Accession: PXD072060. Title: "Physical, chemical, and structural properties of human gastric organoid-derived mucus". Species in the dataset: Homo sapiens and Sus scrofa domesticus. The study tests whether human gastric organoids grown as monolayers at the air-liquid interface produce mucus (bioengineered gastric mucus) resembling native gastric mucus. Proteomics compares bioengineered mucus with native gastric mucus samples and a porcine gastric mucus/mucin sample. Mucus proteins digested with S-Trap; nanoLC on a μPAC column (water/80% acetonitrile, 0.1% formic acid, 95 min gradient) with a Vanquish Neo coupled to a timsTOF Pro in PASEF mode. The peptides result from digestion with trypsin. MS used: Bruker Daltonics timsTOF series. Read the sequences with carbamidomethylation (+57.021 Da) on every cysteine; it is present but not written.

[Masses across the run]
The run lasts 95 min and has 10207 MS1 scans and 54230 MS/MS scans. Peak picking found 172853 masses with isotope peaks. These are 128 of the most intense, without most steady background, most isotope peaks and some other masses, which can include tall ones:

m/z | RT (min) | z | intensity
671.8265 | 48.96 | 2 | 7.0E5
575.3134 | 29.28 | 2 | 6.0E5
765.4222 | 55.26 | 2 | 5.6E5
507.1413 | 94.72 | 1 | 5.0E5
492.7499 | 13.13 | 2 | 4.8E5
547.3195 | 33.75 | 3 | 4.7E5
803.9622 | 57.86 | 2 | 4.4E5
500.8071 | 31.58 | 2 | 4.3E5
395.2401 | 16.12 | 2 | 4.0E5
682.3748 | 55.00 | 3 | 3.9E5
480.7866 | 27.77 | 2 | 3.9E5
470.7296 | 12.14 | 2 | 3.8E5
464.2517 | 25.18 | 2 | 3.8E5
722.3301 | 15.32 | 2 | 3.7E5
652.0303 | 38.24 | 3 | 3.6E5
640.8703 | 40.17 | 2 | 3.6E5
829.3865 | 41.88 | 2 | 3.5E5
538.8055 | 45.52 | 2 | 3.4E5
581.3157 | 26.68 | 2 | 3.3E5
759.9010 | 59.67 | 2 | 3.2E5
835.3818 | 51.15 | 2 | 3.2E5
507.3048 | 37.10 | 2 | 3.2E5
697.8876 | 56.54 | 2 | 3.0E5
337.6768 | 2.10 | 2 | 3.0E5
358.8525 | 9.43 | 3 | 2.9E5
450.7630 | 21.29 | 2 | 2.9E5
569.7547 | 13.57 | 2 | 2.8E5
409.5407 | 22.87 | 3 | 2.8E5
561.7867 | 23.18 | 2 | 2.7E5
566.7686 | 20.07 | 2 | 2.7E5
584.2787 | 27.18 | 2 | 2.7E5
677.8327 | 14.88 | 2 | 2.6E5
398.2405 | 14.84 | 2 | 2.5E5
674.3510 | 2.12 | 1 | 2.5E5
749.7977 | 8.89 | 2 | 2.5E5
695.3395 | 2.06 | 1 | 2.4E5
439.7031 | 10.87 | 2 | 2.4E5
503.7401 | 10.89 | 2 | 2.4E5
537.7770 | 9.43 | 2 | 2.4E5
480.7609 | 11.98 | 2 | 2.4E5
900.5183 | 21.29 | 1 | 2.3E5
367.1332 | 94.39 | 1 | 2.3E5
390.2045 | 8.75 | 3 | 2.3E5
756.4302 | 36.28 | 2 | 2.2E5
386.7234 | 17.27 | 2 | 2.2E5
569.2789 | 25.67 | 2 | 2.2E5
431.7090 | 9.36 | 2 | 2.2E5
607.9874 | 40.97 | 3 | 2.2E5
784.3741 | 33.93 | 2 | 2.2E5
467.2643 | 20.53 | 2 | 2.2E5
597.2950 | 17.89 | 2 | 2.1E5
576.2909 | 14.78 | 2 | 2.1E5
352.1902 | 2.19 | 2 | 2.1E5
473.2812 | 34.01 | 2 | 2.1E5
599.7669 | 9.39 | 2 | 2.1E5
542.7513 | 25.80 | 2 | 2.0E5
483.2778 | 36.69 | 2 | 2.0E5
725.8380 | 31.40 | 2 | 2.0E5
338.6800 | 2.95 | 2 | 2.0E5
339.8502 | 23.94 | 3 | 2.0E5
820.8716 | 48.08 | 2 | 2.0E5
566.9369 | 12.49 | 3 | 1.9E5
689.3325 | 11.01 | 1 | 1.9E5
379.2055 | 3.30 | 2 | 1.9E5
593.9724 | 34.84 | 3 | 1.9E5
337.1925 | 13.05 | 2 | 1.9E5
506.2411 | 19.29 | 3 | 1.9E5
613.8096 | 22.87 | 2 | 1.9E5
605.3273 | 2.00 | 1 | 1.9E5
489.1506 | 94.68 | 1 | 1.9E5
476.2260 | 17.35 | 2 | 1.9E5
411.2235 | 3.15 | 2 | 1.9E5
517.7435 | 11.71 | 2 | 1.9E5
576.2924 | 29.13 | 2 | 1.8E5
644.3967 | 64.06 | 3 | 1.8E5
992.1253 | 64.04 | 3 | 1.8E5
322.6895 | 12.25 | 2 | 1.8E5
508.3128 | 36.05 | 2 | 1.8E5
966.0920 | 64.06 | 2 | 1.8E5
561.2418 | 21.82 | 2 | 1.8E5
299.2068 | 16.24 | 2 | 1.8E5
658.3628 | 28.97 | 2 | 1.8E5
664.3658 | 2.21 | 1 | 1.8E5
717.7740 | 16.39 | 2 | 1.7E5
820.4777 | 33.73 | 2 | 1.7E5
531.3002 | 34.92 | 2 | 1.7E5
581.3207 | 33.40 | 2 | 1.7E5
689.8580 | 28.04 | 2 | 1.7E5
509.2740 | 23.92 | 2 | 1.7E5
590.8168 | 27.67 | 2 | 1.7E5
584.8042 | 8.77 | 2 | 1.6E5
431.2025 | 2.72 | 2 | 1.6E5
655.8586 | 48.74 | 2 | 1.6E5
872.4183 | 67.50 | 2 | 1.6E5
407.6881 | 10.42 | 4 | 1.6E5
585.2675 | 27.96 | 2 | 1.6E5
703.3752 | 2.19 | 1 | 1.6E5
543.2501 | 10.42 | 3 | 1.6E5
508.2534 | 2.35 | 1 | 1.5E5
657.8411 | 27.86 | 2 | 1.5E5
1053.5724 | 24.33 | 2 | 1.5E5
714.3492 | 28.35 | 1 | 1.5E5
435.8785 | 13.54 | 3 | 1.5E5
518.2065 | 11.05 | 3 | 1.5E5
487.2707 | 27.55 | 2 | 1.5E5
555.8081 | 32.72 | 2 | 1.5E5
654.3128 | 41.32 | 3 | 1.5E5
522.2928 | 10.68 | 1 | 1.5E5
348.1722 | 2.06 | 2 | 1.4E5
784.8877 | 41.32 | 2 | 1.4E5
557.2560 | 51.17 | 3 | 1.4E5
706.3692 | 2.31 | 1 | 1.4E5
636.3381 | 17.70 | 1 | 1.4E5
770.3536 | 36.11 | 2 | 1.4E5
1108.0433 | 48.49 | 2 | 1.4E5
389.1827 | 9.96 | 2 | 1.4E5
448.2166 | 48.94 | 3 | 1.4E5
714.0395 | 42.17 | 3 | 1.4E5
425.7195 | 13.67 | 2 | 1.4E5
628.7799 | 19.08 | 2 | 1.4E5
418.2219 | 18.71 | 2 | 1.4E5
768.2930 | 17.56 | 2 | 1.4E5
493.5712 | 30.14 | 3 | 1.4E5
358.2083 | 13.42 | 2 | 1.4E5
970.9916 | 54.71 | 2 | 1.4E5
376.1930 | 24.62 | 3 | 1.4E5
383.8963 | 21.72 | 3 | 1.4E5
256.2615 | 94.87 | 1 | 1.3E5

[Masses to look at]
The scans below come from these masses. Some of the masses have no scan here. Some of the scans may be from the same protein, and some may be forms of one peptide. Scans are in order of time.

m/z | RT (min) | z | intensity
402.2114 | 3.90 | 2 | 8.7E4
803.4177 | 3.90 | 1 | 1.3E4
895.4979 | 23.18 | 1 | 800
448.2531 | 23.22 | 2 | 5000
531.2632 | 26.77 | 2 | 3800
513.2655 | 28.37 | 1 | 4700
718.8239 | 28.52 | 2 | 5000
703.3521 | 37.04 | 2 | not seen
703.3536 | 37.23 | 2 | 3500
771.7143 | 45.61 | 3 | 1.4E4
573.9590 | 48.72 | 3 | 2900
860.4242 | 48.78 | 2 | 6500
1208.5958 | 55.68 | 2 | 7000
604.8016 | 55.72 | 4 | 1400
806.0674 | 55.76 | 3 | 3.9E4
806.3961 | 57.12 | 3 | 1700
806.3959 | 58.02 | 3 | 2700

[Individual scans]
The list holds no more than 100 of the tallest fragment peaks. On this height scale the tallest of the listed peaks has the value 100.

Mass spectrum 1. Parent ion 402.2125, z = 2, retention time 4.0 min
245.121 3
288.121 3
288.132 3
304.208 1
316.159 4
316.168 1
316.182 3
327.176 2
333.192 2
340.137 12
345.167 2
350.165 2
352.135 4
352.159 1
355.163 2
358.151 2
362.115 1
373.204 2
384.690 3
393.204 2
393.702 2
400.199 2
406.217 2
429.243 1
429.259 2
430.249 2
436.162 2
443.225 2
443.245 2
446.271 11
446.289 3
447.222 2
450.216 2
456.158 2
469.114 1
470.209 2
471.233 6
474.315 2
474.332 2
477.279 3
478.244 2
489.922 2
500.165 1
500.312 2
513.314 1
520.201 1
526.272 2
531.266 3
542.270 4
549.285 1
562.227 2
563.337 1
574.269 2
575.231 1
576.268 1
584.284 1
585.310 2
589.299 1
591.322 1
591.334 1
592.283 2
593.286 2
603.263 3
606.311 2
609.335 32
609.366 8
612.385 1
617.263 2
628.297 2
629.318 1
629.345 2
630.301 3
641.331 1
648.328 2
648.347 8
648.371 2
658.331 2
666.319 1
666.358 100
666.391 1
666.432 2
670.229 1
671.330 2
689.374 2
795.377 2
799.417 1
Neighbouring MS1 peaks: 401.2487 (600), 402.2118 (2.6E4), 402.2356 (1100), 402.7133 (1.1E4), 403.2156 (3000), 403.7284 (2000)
Ranking:
* HGYIASR, probability 99%
From: Gastrokine-2 (GKN2, Q86XP6)
Assigned peaks: 333.192 is y3, 446.271 is y4, 609.335 is y5, 666.358 is y6, 358.151 is b3, 471.233 is b4, 542.270 is b5, 245.121 is y2-NH3, 316.159 is y3-NH3, 429.243 is y4-NH3, 591.322 is y5-H2O, 648.347 is y6-H2O, 340.137 is b3-H2O, 393.204 is prec-H2O^2, 393.702 is prec-NH3^2

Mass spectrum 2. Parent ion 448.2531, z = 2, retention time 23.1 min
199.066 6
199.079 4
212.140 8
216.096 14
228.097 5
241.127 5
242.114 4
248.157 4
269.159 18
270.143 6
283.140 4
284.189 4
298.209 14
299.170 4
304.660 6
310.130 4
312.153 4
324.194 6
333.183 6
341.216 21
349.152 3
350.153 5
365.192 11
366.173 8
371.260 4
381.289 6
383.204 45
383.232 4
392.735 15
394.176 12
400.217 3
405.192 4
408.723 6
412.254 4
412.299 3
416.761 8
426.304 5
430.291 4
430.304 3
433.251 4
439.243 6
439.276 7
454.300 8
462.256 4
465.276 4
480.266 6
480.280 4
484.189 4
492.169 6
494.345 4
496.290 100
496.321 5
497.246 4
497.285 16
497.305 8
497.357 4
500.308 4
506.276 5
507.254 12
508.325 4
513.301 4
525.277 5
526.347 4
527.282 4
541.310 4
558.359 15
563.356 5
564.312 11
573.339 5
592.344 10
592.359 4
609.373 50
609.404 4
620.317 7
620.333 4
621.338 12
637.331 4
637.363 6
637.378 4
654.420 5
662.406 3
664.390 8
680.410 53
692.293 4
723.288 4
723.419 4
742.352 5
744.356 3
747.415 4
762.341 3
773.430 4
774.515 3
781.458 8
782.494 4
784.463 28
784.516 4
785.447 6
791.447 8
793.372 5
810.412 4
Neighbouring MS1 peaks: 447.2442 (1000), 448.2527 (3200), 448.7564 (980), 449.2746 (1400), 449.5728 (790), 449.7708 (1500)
Ranking:
* NTAIINIH, probability 99%
From: Gastrokine-2 (GKN2, Q86XP6)
Assigned peaks: 269.159 is y2, 383.204 is y3, 496.290 is y4, 609.373 is y5, 680.410 is y6, 781.458 is y7, 216.096 is b2, 400.217 is b4, 513.301 is b5, 365.192 is y3-H2O, 366.173 is y3-NH3, 592.344 is y5-NH3, 439.243 is prec-H2O^2, 341.216 is IIN internal, 412.254 is AIIN internal, 454.300 is IINI internal

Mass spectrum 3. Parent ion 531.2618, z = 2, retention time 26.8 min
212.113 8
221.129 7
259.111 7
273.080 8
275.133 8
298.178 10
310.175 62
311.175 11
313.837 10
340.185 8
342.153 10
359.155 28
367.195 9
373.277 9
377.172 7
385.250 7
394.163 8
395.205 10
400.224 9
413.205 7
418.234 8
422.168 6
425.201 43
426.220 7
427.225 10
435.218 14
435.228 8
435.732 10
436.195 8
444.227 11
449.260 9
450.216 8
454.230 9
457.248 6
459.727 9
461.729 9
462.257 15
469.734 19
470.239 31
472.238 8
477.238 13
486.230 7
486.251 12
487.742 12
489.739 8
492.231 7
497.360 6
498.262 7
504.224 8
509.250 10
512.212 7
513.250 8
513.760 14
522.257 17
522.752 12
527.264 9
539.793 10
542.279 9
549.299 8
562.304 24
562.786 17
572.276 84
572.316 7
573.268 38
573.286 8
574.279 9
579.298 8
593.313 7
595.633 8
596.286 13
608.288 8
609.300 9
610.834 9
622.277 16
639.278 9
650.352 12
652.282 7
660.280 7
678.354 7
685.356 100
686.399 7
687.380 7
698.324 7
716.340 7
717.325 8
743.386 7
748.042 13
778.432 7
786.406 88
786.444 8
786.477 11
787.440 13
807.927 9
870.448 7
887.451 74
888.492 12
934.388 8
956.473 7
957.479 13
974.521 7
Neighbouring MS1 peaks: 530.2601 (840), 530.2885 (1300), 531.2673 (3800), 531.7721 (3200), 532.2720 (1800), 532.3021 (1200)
Ranking:
* SSTTIFDYK, probability 99%
From: Gastrokine-2 (GKN2, Q86XP6)
Assigned peaks: 310.175 is y2, 425.201 is y3, 572.276 is y4, 685.356 is y5, 786.406 is y6, 887.451 is y7, 444.227 is y7^2, 487.742 is y8^2, 377.172 is b4, 435.228 is y7-H2O^2, 956.473 is y8-H2O, 359.155 is b4-H2O, 472.238 is b5-H2O, 522.257 is prec-H2O^2, 522.752 is prec-NH3^2, 477.238 is TIFD internal

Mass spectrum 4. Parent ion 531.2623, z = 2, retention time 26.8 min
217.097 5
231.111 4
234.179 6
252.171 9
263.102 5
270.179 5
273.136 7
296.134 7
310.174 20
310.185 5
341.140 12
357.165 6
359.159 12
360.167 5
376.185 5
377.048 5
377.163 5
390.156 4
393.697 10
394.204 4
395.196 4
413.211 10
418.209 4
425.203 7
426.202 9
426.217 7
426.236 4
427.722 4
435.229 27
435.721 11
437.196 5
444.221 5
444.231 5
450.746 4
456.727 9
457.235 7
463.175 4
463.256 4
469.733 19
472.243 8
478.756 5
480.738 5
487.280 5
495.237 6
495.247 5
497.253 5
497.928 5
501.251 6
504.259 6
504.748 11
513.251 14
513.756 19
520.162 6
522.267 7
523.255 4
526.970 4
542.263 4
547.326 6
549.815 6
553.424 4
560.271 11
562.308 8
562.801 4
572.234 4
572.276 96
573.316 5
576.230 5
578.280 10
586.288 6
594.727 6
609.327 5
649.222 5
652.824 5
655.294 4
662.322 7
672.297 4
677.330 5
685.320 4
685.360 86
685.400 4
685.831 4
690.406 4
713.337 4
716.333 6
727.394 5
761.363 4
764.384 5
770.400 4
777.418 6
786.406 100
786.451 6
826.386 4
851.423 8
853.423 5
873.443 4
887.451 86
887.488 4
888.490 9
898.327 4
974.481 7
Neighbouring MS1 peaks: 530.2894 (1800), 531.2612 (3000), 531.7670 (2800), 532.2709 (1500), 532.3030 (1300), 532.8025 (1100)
Same precursor as scan 3 and at about the same time. The peaks in common include scan 3's b4, y2, y3, y4, y5, y6, y7 and y7^2.
Ranking:
* SSTTIFDYK, probability 99%
From: Gastrokine-2 (GKN2, Q86XP6)
Assigned peaks: 310.174 is y2, 425.203 is y3, 572.276 is y4, 685.360 is y5, 786.406 is y6, 887.451 is y7, 444.231 is y7^2, 974.481 is y8, 377.163 is b4, 435.229 is y7-H2O^2, 435.721 is y7-NH3^2, 359.159 is b4-H2O, 472.243 is b5-H2O, 263.102 is FD internal, 376.185 is IFD internal, 463.256 is TTIF internal

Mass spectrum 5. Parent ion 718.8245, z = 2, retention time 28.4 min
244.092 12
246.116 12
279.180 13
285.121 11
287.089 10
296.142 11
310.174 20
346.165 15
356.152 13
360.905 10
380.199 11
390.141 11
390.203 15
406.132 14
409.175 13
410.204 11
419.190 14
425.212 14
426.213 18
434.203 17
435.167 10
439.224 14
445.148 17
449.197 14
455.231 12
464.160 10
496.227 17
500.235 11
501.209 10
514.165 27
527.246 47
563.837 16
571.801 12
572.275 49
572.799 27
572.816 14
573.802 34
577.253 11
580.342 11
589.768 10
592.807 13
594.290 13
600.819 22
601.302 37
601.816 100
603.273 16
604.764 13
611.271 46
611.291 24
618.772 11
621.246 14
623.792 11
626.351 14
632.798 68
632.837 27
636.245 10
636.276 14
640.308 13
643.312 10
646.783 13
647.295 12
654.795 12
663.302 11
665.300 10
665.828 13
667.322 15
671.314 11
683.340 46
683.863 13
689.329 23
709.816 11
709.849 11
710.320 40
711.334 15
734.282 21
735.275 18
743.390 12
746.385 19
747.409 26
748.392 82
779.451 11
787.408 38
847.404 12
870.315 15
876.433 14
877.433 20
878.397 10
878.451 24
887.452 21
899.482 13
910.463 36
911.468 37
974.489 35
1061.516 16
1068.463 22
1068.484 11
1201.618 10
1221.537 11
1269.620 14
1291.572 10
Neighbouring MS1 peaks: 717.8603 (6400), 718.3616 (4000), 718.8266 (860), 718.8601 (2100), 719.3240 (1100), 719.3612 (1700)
Relative to scan 4, this peptide measures about 375.12 Da heavier. Shared peaks include that scan's y2, y4, y7 and y8.
Ranking:
* AGSCSSTTIFDYK, probability 99%
From: Gastrokine-2 (GKN2, Q86XP6)
Assigned peaks: 310.174 is y2, 572.275 is y4, 887.452 is y7, 974.489 is y8, 1061.516 is y9, 1221.537 is y10, 611.271 is y10^2, 654.795 is y11^2, 1291.572 is y11-NH3, 445.148 is b5-H2O, 734.282 is b8-H2O, 709.816 is prec-H2O^2, 710.320 is prec-NH3^2

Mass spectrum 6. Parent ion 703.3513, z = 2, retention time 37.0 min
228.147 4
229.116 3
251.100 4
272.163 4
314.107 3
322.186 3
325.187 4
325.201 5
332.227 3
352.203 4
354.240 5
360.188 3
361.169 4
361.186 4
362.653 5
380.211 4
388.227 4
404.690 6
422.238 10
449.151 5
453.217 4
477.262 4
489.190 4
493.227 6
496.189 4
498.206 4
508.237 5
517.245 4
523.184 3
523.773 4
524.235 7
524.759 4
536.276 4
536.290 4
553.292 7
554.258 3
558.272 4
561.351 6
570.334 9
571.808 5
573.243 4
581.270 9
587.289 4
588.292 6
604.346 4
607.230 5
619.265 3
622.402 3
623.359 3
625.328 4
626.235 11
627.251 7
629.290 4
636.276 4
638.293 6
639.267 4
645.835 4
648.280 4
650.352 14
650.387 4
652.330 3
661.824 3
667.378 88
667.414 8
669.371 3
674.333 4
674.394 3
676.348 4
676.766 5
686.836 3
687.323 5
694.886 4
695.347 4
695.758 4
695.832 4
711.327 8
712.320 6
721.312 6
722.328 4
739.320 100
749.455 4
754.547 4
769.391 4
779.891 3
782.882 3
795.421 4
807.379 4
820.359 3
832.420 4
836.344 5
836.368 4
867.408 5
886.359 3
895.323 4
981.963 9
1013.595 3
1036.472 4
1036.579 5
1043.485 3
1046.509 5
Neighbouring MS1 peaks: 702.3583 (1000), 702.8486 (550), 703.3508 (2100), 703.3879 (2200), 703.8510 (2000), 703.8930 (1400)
Ranking:
* MDHQNIPPLNNL, probability 45%
From: Gastrokine-2 (GKN2, Q86XP6), if the peptide is right
Assigned peaks: 360.188 is y3, 667.378 is y6, 626.235 is b5, 739.320 is b6, 836.368 is b7, 1046.509 is b9, 229.116 is y2-NH3, 650.352 is y6-NH3, 721.312 is b6-H2O, 629.290 is b11-NH3^2, 711.327 is a6, 325.187 is NIP internal, 422.238 is NIPP internal

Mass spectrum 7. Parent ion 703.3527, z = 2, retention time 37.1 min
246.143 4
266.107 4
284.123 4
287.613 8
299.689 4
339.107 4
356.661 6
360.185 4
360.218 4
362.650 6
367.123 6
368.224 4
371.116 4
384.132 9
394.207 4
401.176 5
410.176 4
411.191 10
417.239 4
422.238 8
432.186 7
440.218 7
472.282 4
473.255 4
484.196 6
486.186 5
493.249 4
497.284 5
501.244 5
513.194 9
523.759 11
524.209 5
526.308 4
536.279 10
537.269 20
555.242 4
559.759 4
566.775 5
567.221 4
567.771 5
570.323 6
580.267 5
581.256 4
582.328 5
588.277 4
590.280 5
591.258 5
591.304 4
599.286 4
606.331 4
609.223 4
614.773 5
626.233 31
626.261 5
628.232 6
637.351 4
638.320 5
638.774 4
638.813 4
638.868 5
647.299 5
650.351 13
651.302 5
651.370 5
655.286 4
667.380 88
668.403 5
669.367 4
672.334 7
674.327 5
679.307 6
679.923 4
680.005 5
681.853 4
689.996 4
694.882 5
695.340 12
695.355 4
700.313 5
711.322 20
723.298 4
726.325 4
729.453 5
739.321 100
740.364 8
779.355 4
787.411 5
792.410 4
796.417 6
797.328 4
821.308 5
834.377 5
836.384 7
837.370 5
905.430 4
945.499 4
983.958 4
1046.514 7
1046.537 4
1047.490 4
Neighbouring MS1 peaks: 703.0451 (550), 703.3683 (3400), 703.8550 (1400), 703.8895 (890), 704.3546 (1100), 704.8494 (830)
Ranking:
* MDHQNIPPLNNL, probability 98%
From: Gastrokine-2 (GKN2, Q86XP6)
Assigned peaks: 246.143 is y2, 360.185 is y3, 570.323 is y5, 667.380 is y6, 384.132 is b3, 626.233 is b5, 739.321 is b6, 836.384 is b7, 1046.514 is b9, 523.759 is b9^2, 650.351 is y6-NH3, 410.176 is b7-NH3^2, 711.322 is a6, 422.238 is NIPP internal, 493.249 is HQNI internal, 536.279 is PPLNN internal

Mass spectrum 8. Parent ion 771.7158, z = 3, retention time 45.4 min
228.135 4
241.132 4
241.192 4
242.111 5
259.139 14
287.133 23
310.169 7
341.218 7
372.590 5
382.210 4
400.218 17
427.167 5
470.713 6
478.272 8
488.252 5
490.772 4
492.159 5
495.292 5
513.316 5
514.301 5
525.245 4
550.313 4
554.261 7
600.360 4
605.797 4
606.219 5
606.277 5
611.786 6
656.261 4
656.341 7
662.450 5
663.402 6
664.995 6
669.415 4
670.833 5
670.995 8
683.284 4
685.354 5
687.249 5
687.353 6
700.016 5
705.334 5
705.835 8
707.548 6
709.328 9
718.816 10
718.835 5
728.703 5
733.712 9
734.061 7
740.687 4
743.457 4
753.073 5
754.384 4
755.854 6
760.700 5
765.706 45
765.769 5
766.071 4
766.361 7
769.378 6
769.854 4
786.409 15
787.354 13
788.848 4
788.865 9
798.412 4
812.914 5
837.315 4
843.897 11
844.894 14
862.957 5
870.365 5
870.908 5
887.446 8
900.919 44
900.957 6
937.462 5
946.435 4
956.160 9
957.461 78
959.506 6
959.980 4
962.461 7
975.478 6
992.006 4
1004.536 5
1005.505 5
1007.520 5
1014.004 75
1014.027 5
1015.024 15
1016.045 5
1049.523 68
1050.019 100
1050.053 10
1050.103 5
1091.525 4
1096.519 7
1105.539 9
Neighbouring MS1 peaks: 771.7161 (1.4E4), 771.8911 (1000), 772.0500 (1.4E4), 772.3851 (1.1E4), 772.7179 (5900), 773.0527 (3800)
Relative to scan 4, this peptide measures about 1251.62 Da heavier. Shared peaks include scan 4's y5, y6 and y7.
Ranking:
* NTAIINIHAGSCSSTTIFDYK, probability 99%
From: Gastrokine-2 (GKN2, Q86XP6)
Assigned peaks: 685.354 is y5, 786.409 is y6, 887.446 is y7, 718.816 is y13^2, 787.354 is y14^2, 843.897 is y15^2, 900.919 is y16^2, 957.461 is y17^2, 1014.004 is y18^2, 1049.523 is y19^2, 700.016 is y19^3, 287.133 is b3, 400.218 is b4, 554.261 is y4-H2O, 769.378 is y6-NH3, 1005.505 is y18-NH3^2, 1091.525 is y20-NH3^2, 382.210 is b4-H2O, 495.292 is b5-H2O, 705.334 is b14-NH3^2, 755.854 is b15-NH3^2, 259.139 is a3, 765.706 is prec-H2O^3, 228.135 is IN internal, 341.218 is IIN internal, 705.835 is b14-NH3^2 iso1, 1050.019 is y19^2 iso1

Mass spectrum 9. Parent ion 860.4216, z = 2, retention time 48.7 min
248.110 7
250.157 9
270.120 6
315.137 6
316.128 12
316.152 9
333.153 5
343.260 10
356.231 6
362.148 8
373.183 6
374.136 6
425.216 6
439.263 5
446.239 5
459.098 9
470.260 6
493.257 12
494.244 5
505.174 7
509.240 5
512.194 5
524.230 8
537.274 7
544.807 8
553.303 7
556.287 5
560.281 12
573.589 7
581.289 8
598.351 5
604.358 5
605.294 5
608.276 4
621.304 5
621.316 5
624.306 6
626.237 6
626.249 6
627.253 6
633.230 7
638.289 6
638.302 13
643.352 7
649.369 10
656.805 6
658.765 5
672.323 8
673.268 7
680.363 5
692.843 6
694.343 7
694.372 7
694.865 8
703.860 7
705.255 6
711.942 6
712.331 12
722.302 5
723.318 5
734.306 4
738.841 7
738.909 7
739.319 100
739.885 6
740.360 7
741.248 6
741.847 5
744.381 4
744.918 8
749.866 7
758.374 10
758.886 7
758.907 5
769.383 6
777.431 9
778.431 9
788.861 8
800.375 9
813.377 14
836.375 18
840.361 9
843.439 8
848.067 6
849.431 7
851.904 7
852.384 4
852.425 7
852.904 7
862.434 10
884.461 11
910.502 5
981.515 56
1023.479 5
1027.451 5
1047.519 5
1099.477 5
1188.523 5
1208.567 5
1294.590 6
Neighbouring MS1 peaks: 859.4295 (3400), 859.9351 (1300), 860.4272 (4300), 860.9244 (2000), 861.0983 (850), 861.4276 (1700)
Compared with scan 7, this peptide measures about 314.14 Da heavier. Recurring here: scan 7's b5, b6 and b7. Shifted by that mass: that scan's y2 to 560.281 (y4 here), y5 to 884.461 (y7 here), y6 to 981.515 (y8 here).
Ranking:
* MDHQNIPPLNNLQW, probability 99%
From: Gastrokine-2 (GKN2, Q86XP6)
Assigned peaks: 333.153 is y2, 446.239 is y3, 560.281 is y4, 884.461 is y7, 981.515 is y8, 512.194 is b4, 626.237 is b5, 739.319 is b6, 836.375 is b7, 694.343 is b12^2, 758.374 is b13^2, 316.128 is y2-NH3, 722.302 is b6-NH3, 749.866 is b13-NH3^2, 851.904 is prec-NH3^2, 649.369 is PPLNNL internal

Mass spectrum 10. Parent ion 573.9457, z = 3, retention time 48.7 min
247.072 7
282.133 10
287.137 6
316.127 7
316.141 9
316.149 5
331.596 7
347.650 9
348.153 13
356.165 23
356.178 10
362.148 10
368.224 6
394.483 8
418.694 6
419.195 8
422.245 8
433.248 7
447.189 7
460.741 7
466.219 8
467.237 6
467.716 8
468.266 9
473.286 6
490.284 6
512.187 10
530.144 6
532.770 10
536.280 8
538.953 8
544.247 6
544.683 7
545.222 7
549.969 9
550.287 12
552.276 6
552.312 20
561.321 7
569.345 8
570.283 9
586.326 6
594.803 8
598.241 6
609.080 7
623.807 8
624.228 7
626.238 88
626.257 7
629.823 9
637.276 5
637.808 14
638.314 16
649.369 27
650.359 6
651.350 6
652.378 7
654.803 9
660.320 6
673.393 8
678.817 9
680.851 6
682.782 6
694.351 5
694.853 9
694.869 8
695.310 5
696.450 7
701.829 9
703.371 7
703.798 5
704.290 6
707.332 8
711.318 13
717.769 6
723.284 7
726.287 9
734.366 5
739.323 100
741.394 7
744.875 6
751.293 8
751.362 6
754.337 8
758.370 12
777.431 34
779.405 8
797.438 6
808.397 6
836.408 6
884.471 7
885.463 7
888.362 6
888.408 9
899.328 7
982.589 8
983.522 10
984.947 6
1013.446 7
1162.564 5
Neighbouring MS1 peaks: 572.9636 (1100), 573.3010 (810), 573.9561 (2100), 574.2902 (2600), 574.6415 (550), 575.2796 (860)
The same neutral mass as scan 9, in a different charge state and at about the same time. Recurring here: that scan's b4, b5, b6, b12^2, b13^2 and y7.
Ranking:
* MDHQNIPPLNNLQW, probability 99%
From: Gastrokine-2 (GKN2, Q86XP6)
Assigned peaks: 884.471 is y7, 247.072 is b2, 512.187 is b4, 626.238 is b5, 739.323 is b6, 418.694 is b7^2, 637.808 is b11^2, 694.351 is b12^2, 758.370 is b13^2, 316.127 is y2-NH3, 598.241 is a5, 422.245 is NIPP internal, 649.369 is PPLNNL internal, 638.314 is b11^2 iso1, 694.853 is b12^2 iso1

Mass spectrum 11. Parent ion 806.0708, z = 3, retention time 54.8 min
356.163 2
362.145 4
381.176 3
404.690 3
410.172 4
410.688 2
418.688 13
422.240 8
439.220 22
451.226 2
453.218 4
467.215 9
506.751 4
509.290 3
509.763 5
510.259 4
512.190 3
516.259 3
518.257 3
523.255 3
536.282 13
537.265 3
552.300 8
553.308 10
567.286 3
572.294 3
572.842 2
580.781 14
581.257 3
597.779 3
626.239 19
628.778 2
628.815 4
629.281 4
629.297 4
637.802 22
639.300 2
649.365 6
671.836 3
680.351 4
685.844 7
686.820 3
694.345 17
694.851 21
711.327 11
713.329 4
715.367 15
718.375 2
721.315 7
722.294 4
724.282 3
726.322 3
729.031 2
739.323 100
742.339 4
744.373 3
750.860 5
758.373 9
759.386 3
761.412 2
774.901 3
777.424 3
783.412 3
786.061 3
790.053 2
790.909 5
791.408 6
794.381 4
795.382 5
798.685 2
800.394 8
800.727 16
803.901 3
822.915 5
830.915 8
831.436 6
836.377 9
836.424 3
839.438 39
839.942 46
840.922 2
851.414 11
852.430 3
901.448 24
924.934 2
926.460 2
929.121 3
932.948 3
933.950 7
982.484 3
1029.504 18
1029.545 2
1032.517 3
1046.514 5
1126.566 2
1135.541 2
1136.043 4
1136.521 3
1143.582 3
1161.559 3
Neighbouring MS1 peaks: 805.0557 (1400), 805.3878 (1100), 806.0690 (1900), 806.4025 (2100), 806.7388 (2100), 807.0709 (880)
Relative to scan 9, this peptide measures about 696.36 Da heavier. Shared peaks include scan 9's b4, b5, b6, b7, b12^2 and b13^2. Moved by the same mass: that scan's y2 to 1029.504 (y7 here).
Ranking:
* MDHQNIPPLNNLQWYIYEK, probability 99%
From: Gastrokine-2 (GKN2, Q86XP6)
Assigned peaks: 439.220 is y3, 552.300 is y4, 715.367 is y5, 901.448 is y6, 451.226 is y6^2, 1029.504 is y7, 628.815 is y9^2, 685.844 is y10^2, 790.909 is y12^2, 839.438 is y13^2, 512.190 is b4, 626.239 is b5, 739.323 is b6, 836.377 is b7, 418.688 is b7^2, 467.215 is b8^2, 1046.514 is b9, 580.781 is b10^2, 637.802 is b11^2, 694.345 is b12^2, 758.373 is b13^2, 851.414 is b14^2, 932.948 is b15^2, 1135.541 is b18^2, 506.751 is y7-NH3^2, 830.915 is y13-NH3^2, 721.315 is b6-H2O, 722.294 is b6-NH3, 410.172 is b7-NH3^2, 629.281 is b11-NH3^2, 711.327 is a6, 800.394 is prec-NH3^3, 422.240 is NIPP internal, 536.282 is PPLNN internal, 649.365 is PPLNNL internal, 694.851 is b12^2 iso1, 791.408 is y12^2 iso1, 800.727 is prec-NH3^3 iso1, 839.942 is y13^2 iso1, 1136.043 is b18^2 iso1

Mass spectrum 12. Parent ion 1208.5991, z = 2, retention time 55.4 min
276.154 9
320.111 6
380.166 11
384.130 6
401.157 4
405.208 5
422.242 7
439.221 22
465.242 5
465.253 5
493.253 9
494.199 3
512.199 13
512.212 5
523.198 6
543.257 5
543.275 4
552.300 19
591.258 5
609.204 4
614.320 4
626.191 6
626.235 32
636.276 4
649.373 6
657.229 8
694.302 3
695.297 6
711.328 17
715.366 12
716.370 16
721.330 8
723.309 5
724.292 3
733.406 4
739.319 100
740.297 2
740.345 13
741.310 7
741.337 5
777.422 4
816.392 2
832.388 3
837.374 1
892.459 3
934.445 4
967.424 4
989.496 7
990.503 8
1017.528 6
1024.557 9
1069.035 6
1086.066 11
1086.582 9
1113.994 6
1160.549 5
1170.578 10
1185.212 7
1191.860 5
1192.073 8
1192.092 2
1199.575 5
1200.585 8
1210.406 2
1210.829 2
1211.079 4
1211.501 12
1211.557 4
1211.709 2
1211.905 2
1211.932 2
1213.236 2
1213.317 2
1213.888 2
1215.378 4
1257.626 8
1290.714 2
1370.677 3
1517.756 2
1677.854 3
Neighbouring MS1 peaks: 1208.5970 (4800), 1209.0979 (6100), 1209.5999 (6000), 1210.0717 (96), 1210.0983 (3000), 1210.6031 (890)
Same neutral mass as scan 11, at another charge. Shared peaks include that scan's b4, b5, b6, y3, y4 and y5.
Ranking:
* MDHQNIPPLNNLQWYIYEK, probability 99%
From: Gastrokine-2 (GKN2, Q86XP6)
Assigned peaks: 276.154 is y2, 439.221 is y3, 552.300 is y4, 715.366 is y5, 1370.677 is y10, 1677.854 is y13, 384.130 is b3, 512.199 is b4, 626.235 is b5, 739.319 is b6, 1160.549 is b10, 989.496 is b16^2, 609.204 is b5-NH3, 711.328 is a6, 1199.575 is prec-H2O^2, 380.166 is HQN internal, 422.242 is NIPP internal, 493.253 is HQNI internal

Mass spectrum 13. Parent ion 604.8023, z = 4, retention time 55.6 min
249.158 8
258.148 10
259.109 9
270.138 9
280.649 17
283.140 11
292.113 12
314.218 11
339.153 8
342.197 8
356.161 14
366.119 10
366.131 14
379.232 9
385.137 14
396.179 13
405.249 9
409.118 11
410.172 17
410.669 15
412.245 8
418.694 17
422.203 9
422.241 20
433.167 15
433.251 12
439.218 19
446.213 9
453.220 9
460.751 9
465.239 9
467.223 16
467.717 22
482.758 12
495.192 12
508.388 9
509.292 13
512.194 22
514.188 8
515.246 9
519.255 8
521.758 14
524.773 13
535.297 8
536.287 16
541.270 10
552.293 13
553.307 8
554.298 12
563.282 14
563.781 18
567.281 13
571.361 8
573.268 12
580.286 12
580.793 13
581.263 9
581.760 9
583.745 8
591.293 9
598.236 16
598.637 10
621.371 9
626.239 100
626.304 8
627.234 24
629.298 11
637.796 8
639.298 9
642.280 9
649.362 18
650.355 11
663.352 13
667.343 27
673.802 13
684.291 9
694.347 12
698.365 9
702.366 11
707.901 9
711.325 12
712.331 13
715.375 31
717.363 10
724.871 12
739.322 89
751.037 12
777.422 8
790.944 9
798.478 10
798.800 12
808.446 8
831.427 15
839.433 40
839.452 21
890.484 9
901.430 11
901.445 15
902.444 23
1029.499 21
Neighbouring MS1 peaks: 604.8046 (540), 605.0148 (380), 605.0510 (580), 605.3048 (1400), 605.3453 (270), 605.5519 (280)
Same neutral mass as scan 12, in a different charge state and at about the same time. Recurring here: scan 12's b4, b5, b6, y3, y4 and y5.
Ranking:
* MDHQNIPPLNNLQWYIYEK, probability 99%
From: Gastrokine-2 (GKN2, Q86XP6)
Assigned peaks: 439.218 is y3, 552.293 is y4, 715.375 is y5, 901.445 is y6, 1029.499 is y7, 515.246 is y7^2, 839.433 is y13^2, 512.194 is b4, 626.239 is b5, 739.322 is b6, 418.694 is b7^2, 467.223 is b8^2, 637.796 is b11^2, 694.347 is b12^2, 258.148 is y2-H2O, 563.282 is y8-NH3^2, 366.119 is b3-H2O, 410.172 is b7-NH3^2, 629.298 is b11-NH3^2, 598.236 is a5, 711.325 is a6, 422.241 is NIPP internal, 495.192 is DHQN internal, 536.287 is PPLNN internal, 591.293 is LQWY internal, 563.781 is y8-NH3^2 iso1

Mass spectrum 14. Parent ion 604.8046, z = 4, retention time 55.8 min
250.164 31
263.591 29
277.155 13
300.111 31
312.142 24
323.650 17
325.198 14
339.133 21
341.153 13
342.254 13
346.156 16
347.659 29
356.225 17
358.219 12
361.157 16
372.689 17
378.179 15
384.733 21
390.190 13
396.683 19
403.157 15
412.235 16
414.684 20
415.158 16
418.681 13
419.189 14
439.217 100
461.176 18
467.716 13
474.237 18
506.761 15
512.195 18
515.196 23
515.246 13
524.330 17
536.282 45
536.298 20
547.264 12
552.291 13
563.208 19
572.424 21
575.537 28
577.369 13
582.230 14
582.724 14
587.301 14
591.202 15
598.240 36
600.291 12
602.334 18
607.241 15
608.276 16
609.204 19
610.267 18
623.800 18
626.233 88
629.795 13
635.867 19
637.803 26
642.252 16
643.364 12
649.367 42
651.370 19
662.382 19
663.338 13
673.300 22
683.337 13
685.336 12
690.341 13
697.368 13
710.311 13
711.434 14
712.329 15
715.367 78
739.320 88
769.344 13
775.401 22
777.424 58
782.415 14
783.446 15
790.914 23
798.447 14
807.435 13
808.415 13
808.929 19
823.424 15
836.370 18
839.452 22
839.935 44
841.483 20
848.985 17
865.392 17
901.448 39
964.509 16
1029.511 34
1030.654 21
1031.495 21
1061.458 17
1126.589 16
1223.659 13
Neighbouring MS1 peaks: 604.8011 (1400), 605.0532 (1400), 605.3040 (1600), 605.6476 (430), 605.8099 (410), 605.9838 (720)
Same neutral mass as scan 11, in a different charge state. The peaks in common include that scan's b7, b11^2, y3, y5, y6, y7, y12^2 and y13^2.
Ranking:
* MDHQNIPPLNNLQWYIYEK, probability 99%
From: Gastrokine-2 (GKN2, Q86XP6)
Assigned peaks: 439.217 is y3, 715.367 is y5, 901.448 is y6, 1029.511 is y7, 515.246 is y7^2, 790.914 is y12^2, 839.452 is y13^2, 512.195 is b4, 626.233 is b5, 739.320 is b6, 836.370 is b7, 637.803 is b11^2, 697.368 is y5-H2O, 609.204 is b5-NH3, 361.157 is b6-H2O^2, 685.336 is b12-H2O^2, 598.240 is a5, 600.291 is prec-H2O^4, 536.282 is PPLNN internal, 649.367 is PPLNNL internal

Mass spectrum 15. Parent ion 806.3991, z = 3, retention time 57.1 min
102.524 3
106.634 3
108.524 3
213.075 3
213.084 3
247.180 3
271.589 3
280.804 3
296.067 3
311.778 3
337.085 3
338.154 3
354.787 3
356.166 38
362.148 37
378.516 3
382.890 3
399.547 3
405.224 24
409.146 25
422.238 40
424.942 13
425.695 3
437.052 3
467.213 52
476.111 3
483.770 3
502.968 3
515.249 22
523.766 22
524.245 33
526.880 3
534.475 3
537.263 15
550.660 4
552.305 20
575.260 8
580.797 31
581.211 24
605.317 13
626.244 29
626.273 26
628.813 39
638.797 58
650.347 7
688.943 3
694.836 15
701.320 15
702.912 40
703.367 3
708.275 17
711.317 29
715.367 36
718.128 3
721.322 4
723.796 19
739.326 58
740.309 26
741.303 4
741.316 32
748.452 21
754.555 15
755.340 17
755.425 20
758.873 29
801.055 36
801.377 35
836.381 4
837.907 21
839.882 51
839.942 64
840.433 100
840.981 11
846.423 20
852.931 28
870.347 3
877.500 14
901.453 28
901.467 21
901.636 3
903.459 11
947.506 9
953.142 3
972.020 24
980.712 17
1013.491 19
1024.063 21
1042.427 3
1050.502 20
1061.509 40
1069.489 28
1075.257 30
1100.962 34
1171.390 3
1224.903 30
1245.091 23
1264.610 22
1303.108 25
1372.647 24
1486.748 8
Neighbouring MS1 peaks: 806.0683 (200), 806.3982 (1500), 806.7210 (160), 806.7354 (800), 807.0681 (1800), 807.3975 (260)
Against scan 11, the neutral mass is about 0.98 Da heavier. The peaks in common include that scan's b5, b6, b7, b8^2, y4, y5, y6 and y9^2. Moved by the same mass, divided by the ion's charge: that scan's b12^2 to 694.836, b13^2 to 758.873, y13^2 to 839.942.
Ranking:
* MDHQNIPPLN[Deamidated]NLQWYIYEK, probability 50%
* MDHQNIPPLNN[Deamidated]LQWYIYEK, probability 40%
From: Gastrokine-2 (GKN2, Q86XP6)
Assigned peaks (top candidate): 552.305 is y4, 715.367 is y5, 901.453 is y6, 515.249 is y7^2, 628.813 is y9^2, 839.942 is y13^2, 626.244 is b5, 739.326 is b6, 836.381 is b7, 467.213 is b8^2, 523.766 is b9^2, 694.836 is b12^2, 758.873 is b13^2, 721.322 is b6-H2O

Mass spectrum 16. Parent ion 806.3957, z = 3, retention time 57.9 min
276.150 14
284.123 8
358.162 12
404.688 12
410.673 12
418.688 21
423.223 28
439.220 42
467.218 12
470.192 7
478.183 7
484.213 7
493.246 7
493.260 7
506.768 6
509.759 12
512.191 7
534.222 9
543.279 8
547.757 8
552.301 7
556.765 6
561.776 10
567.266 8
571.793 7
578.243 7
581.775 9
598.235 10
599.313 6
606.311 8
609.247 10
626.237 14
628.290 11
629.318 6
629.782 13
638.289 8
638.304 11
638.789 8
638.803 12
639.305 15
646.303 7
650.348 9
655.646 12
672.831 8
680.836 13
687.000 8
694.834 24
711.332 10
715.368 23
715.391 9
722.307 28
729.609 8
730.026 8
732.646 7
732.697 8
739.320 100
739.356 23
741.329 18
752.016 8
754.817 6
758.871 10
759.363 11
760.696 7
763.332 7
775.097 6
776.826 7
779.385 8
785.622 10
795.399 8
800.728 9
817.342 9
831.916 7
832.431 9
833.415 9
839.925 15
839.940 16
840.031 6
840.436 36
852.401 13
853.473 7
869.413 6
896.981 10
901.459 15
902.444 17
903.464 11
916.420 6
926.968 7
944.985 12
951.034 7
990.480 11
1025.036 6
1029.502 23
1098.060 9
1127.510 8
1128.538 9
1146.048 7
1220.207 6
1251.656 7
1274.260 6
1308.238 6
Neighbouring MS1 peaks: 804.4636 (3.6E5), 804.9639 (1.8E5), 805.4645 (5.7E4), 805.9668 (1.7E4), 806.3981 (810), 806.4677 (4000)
Against scan 11, this peptide measures about 0.97 Da heavier. Shared peaks include that scan's b6, b7^2, b8^2, y3, y4, y5, y6 and y7. Shifted by that mass, divided by the ion's charge: scan 11's b11^2 to 638.289, b12^2 to 694.834, b13^2 to 758.871, y13^2 to 839.925.
Ranking:
* MDHQNIPPLN[Deamidated]NLQWYIYEK, probability 55%
* MDHQNIPPLNN[Deamidated]LQWYIYEK, probability 45%
From: Gastrokine-2 (GKN2, Q86XP6)
Assigned peaks (top candidate): 439.220 is y3, 552.301 is y4, 715.368 is y5, 901.459 is y6, 1029.502 is y7, 571.793 is y8^2, 839.925 is y13^2, 512.191 is b4, 626.237 is b5, 739.320 is b6, 418.688 is b7^2, 467.218 is b8^2, 638.289 is b11^2, 694.834 is b12^2, 758.871 is b13^2, 944.985 is y15-NH3^2, 629.782 is b11-NH3^2, 1127.510 is b18-NH3^2, 598.235 is a5, 800.728 is prec-NH3^3, 423.223 is PPLN[Deamidated] internal, 650.348 is PPLN[Deamidated]NL internal, 638.789 is b11^2 iso1

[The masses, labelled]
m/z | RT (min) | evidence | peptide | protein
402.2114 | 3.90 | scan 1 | HGYIASR | GKN2
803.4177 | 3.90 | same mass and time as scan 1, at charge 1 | HGYIASR | GKN2
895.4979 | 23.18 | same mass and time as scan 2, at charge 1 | NTAIINIH | GKN2
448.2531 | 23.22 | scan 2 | NTAIINIH | GKN2
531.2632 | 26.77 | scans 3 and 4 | SSTTIFDYK | GKN2
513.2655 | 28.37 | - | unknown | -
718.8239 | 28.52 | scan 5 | AGSCSSTTIFDYK | GKN2
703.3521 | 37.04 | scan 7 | MDHQNIPPLNNL | GKN2
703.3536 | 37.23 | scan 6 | MDHQNIPPLNNL (only a guess) | GKN2, if the peptide is right
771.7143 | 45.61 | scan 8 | NTAIINIHAGSCSSTTIFDYK | GKN2
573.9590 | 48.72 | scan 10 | MDHQNIPPLNNLQW | GKN2
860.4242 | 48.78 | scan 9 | MDHQNIPPLNNLQW | GKN2
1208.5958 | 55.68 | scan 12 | MDHQNIPPLNNLQWYIYEK | GKN2
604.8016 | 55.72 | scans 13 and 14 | MDHQNIPPLNNLQWYIYEK | GKN2
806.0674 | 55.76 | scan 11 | MDHQNIPPLNNLQWYIYEK | GKN2
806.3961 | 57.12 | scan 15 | MDHQNIPPLN[Deamidated]NLQWYIYEK (site uncertain) | GKN2
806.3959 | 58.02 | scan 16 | MDHQNIPPLN[Deamidated]NLQWYIYEK (site uncertain) | GKN2

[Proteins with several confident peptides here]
- Scans 1, 2, 3, 4, 5, 7, 8, 9, 10, 11, 12, 13, 14, 15 and 16: 8 peptides of Gastrokine-2 (GKN2, Q86XP6). These scans cover residues 47-74 and 86-104 of its 184 residues. Scan 6 may belong here too.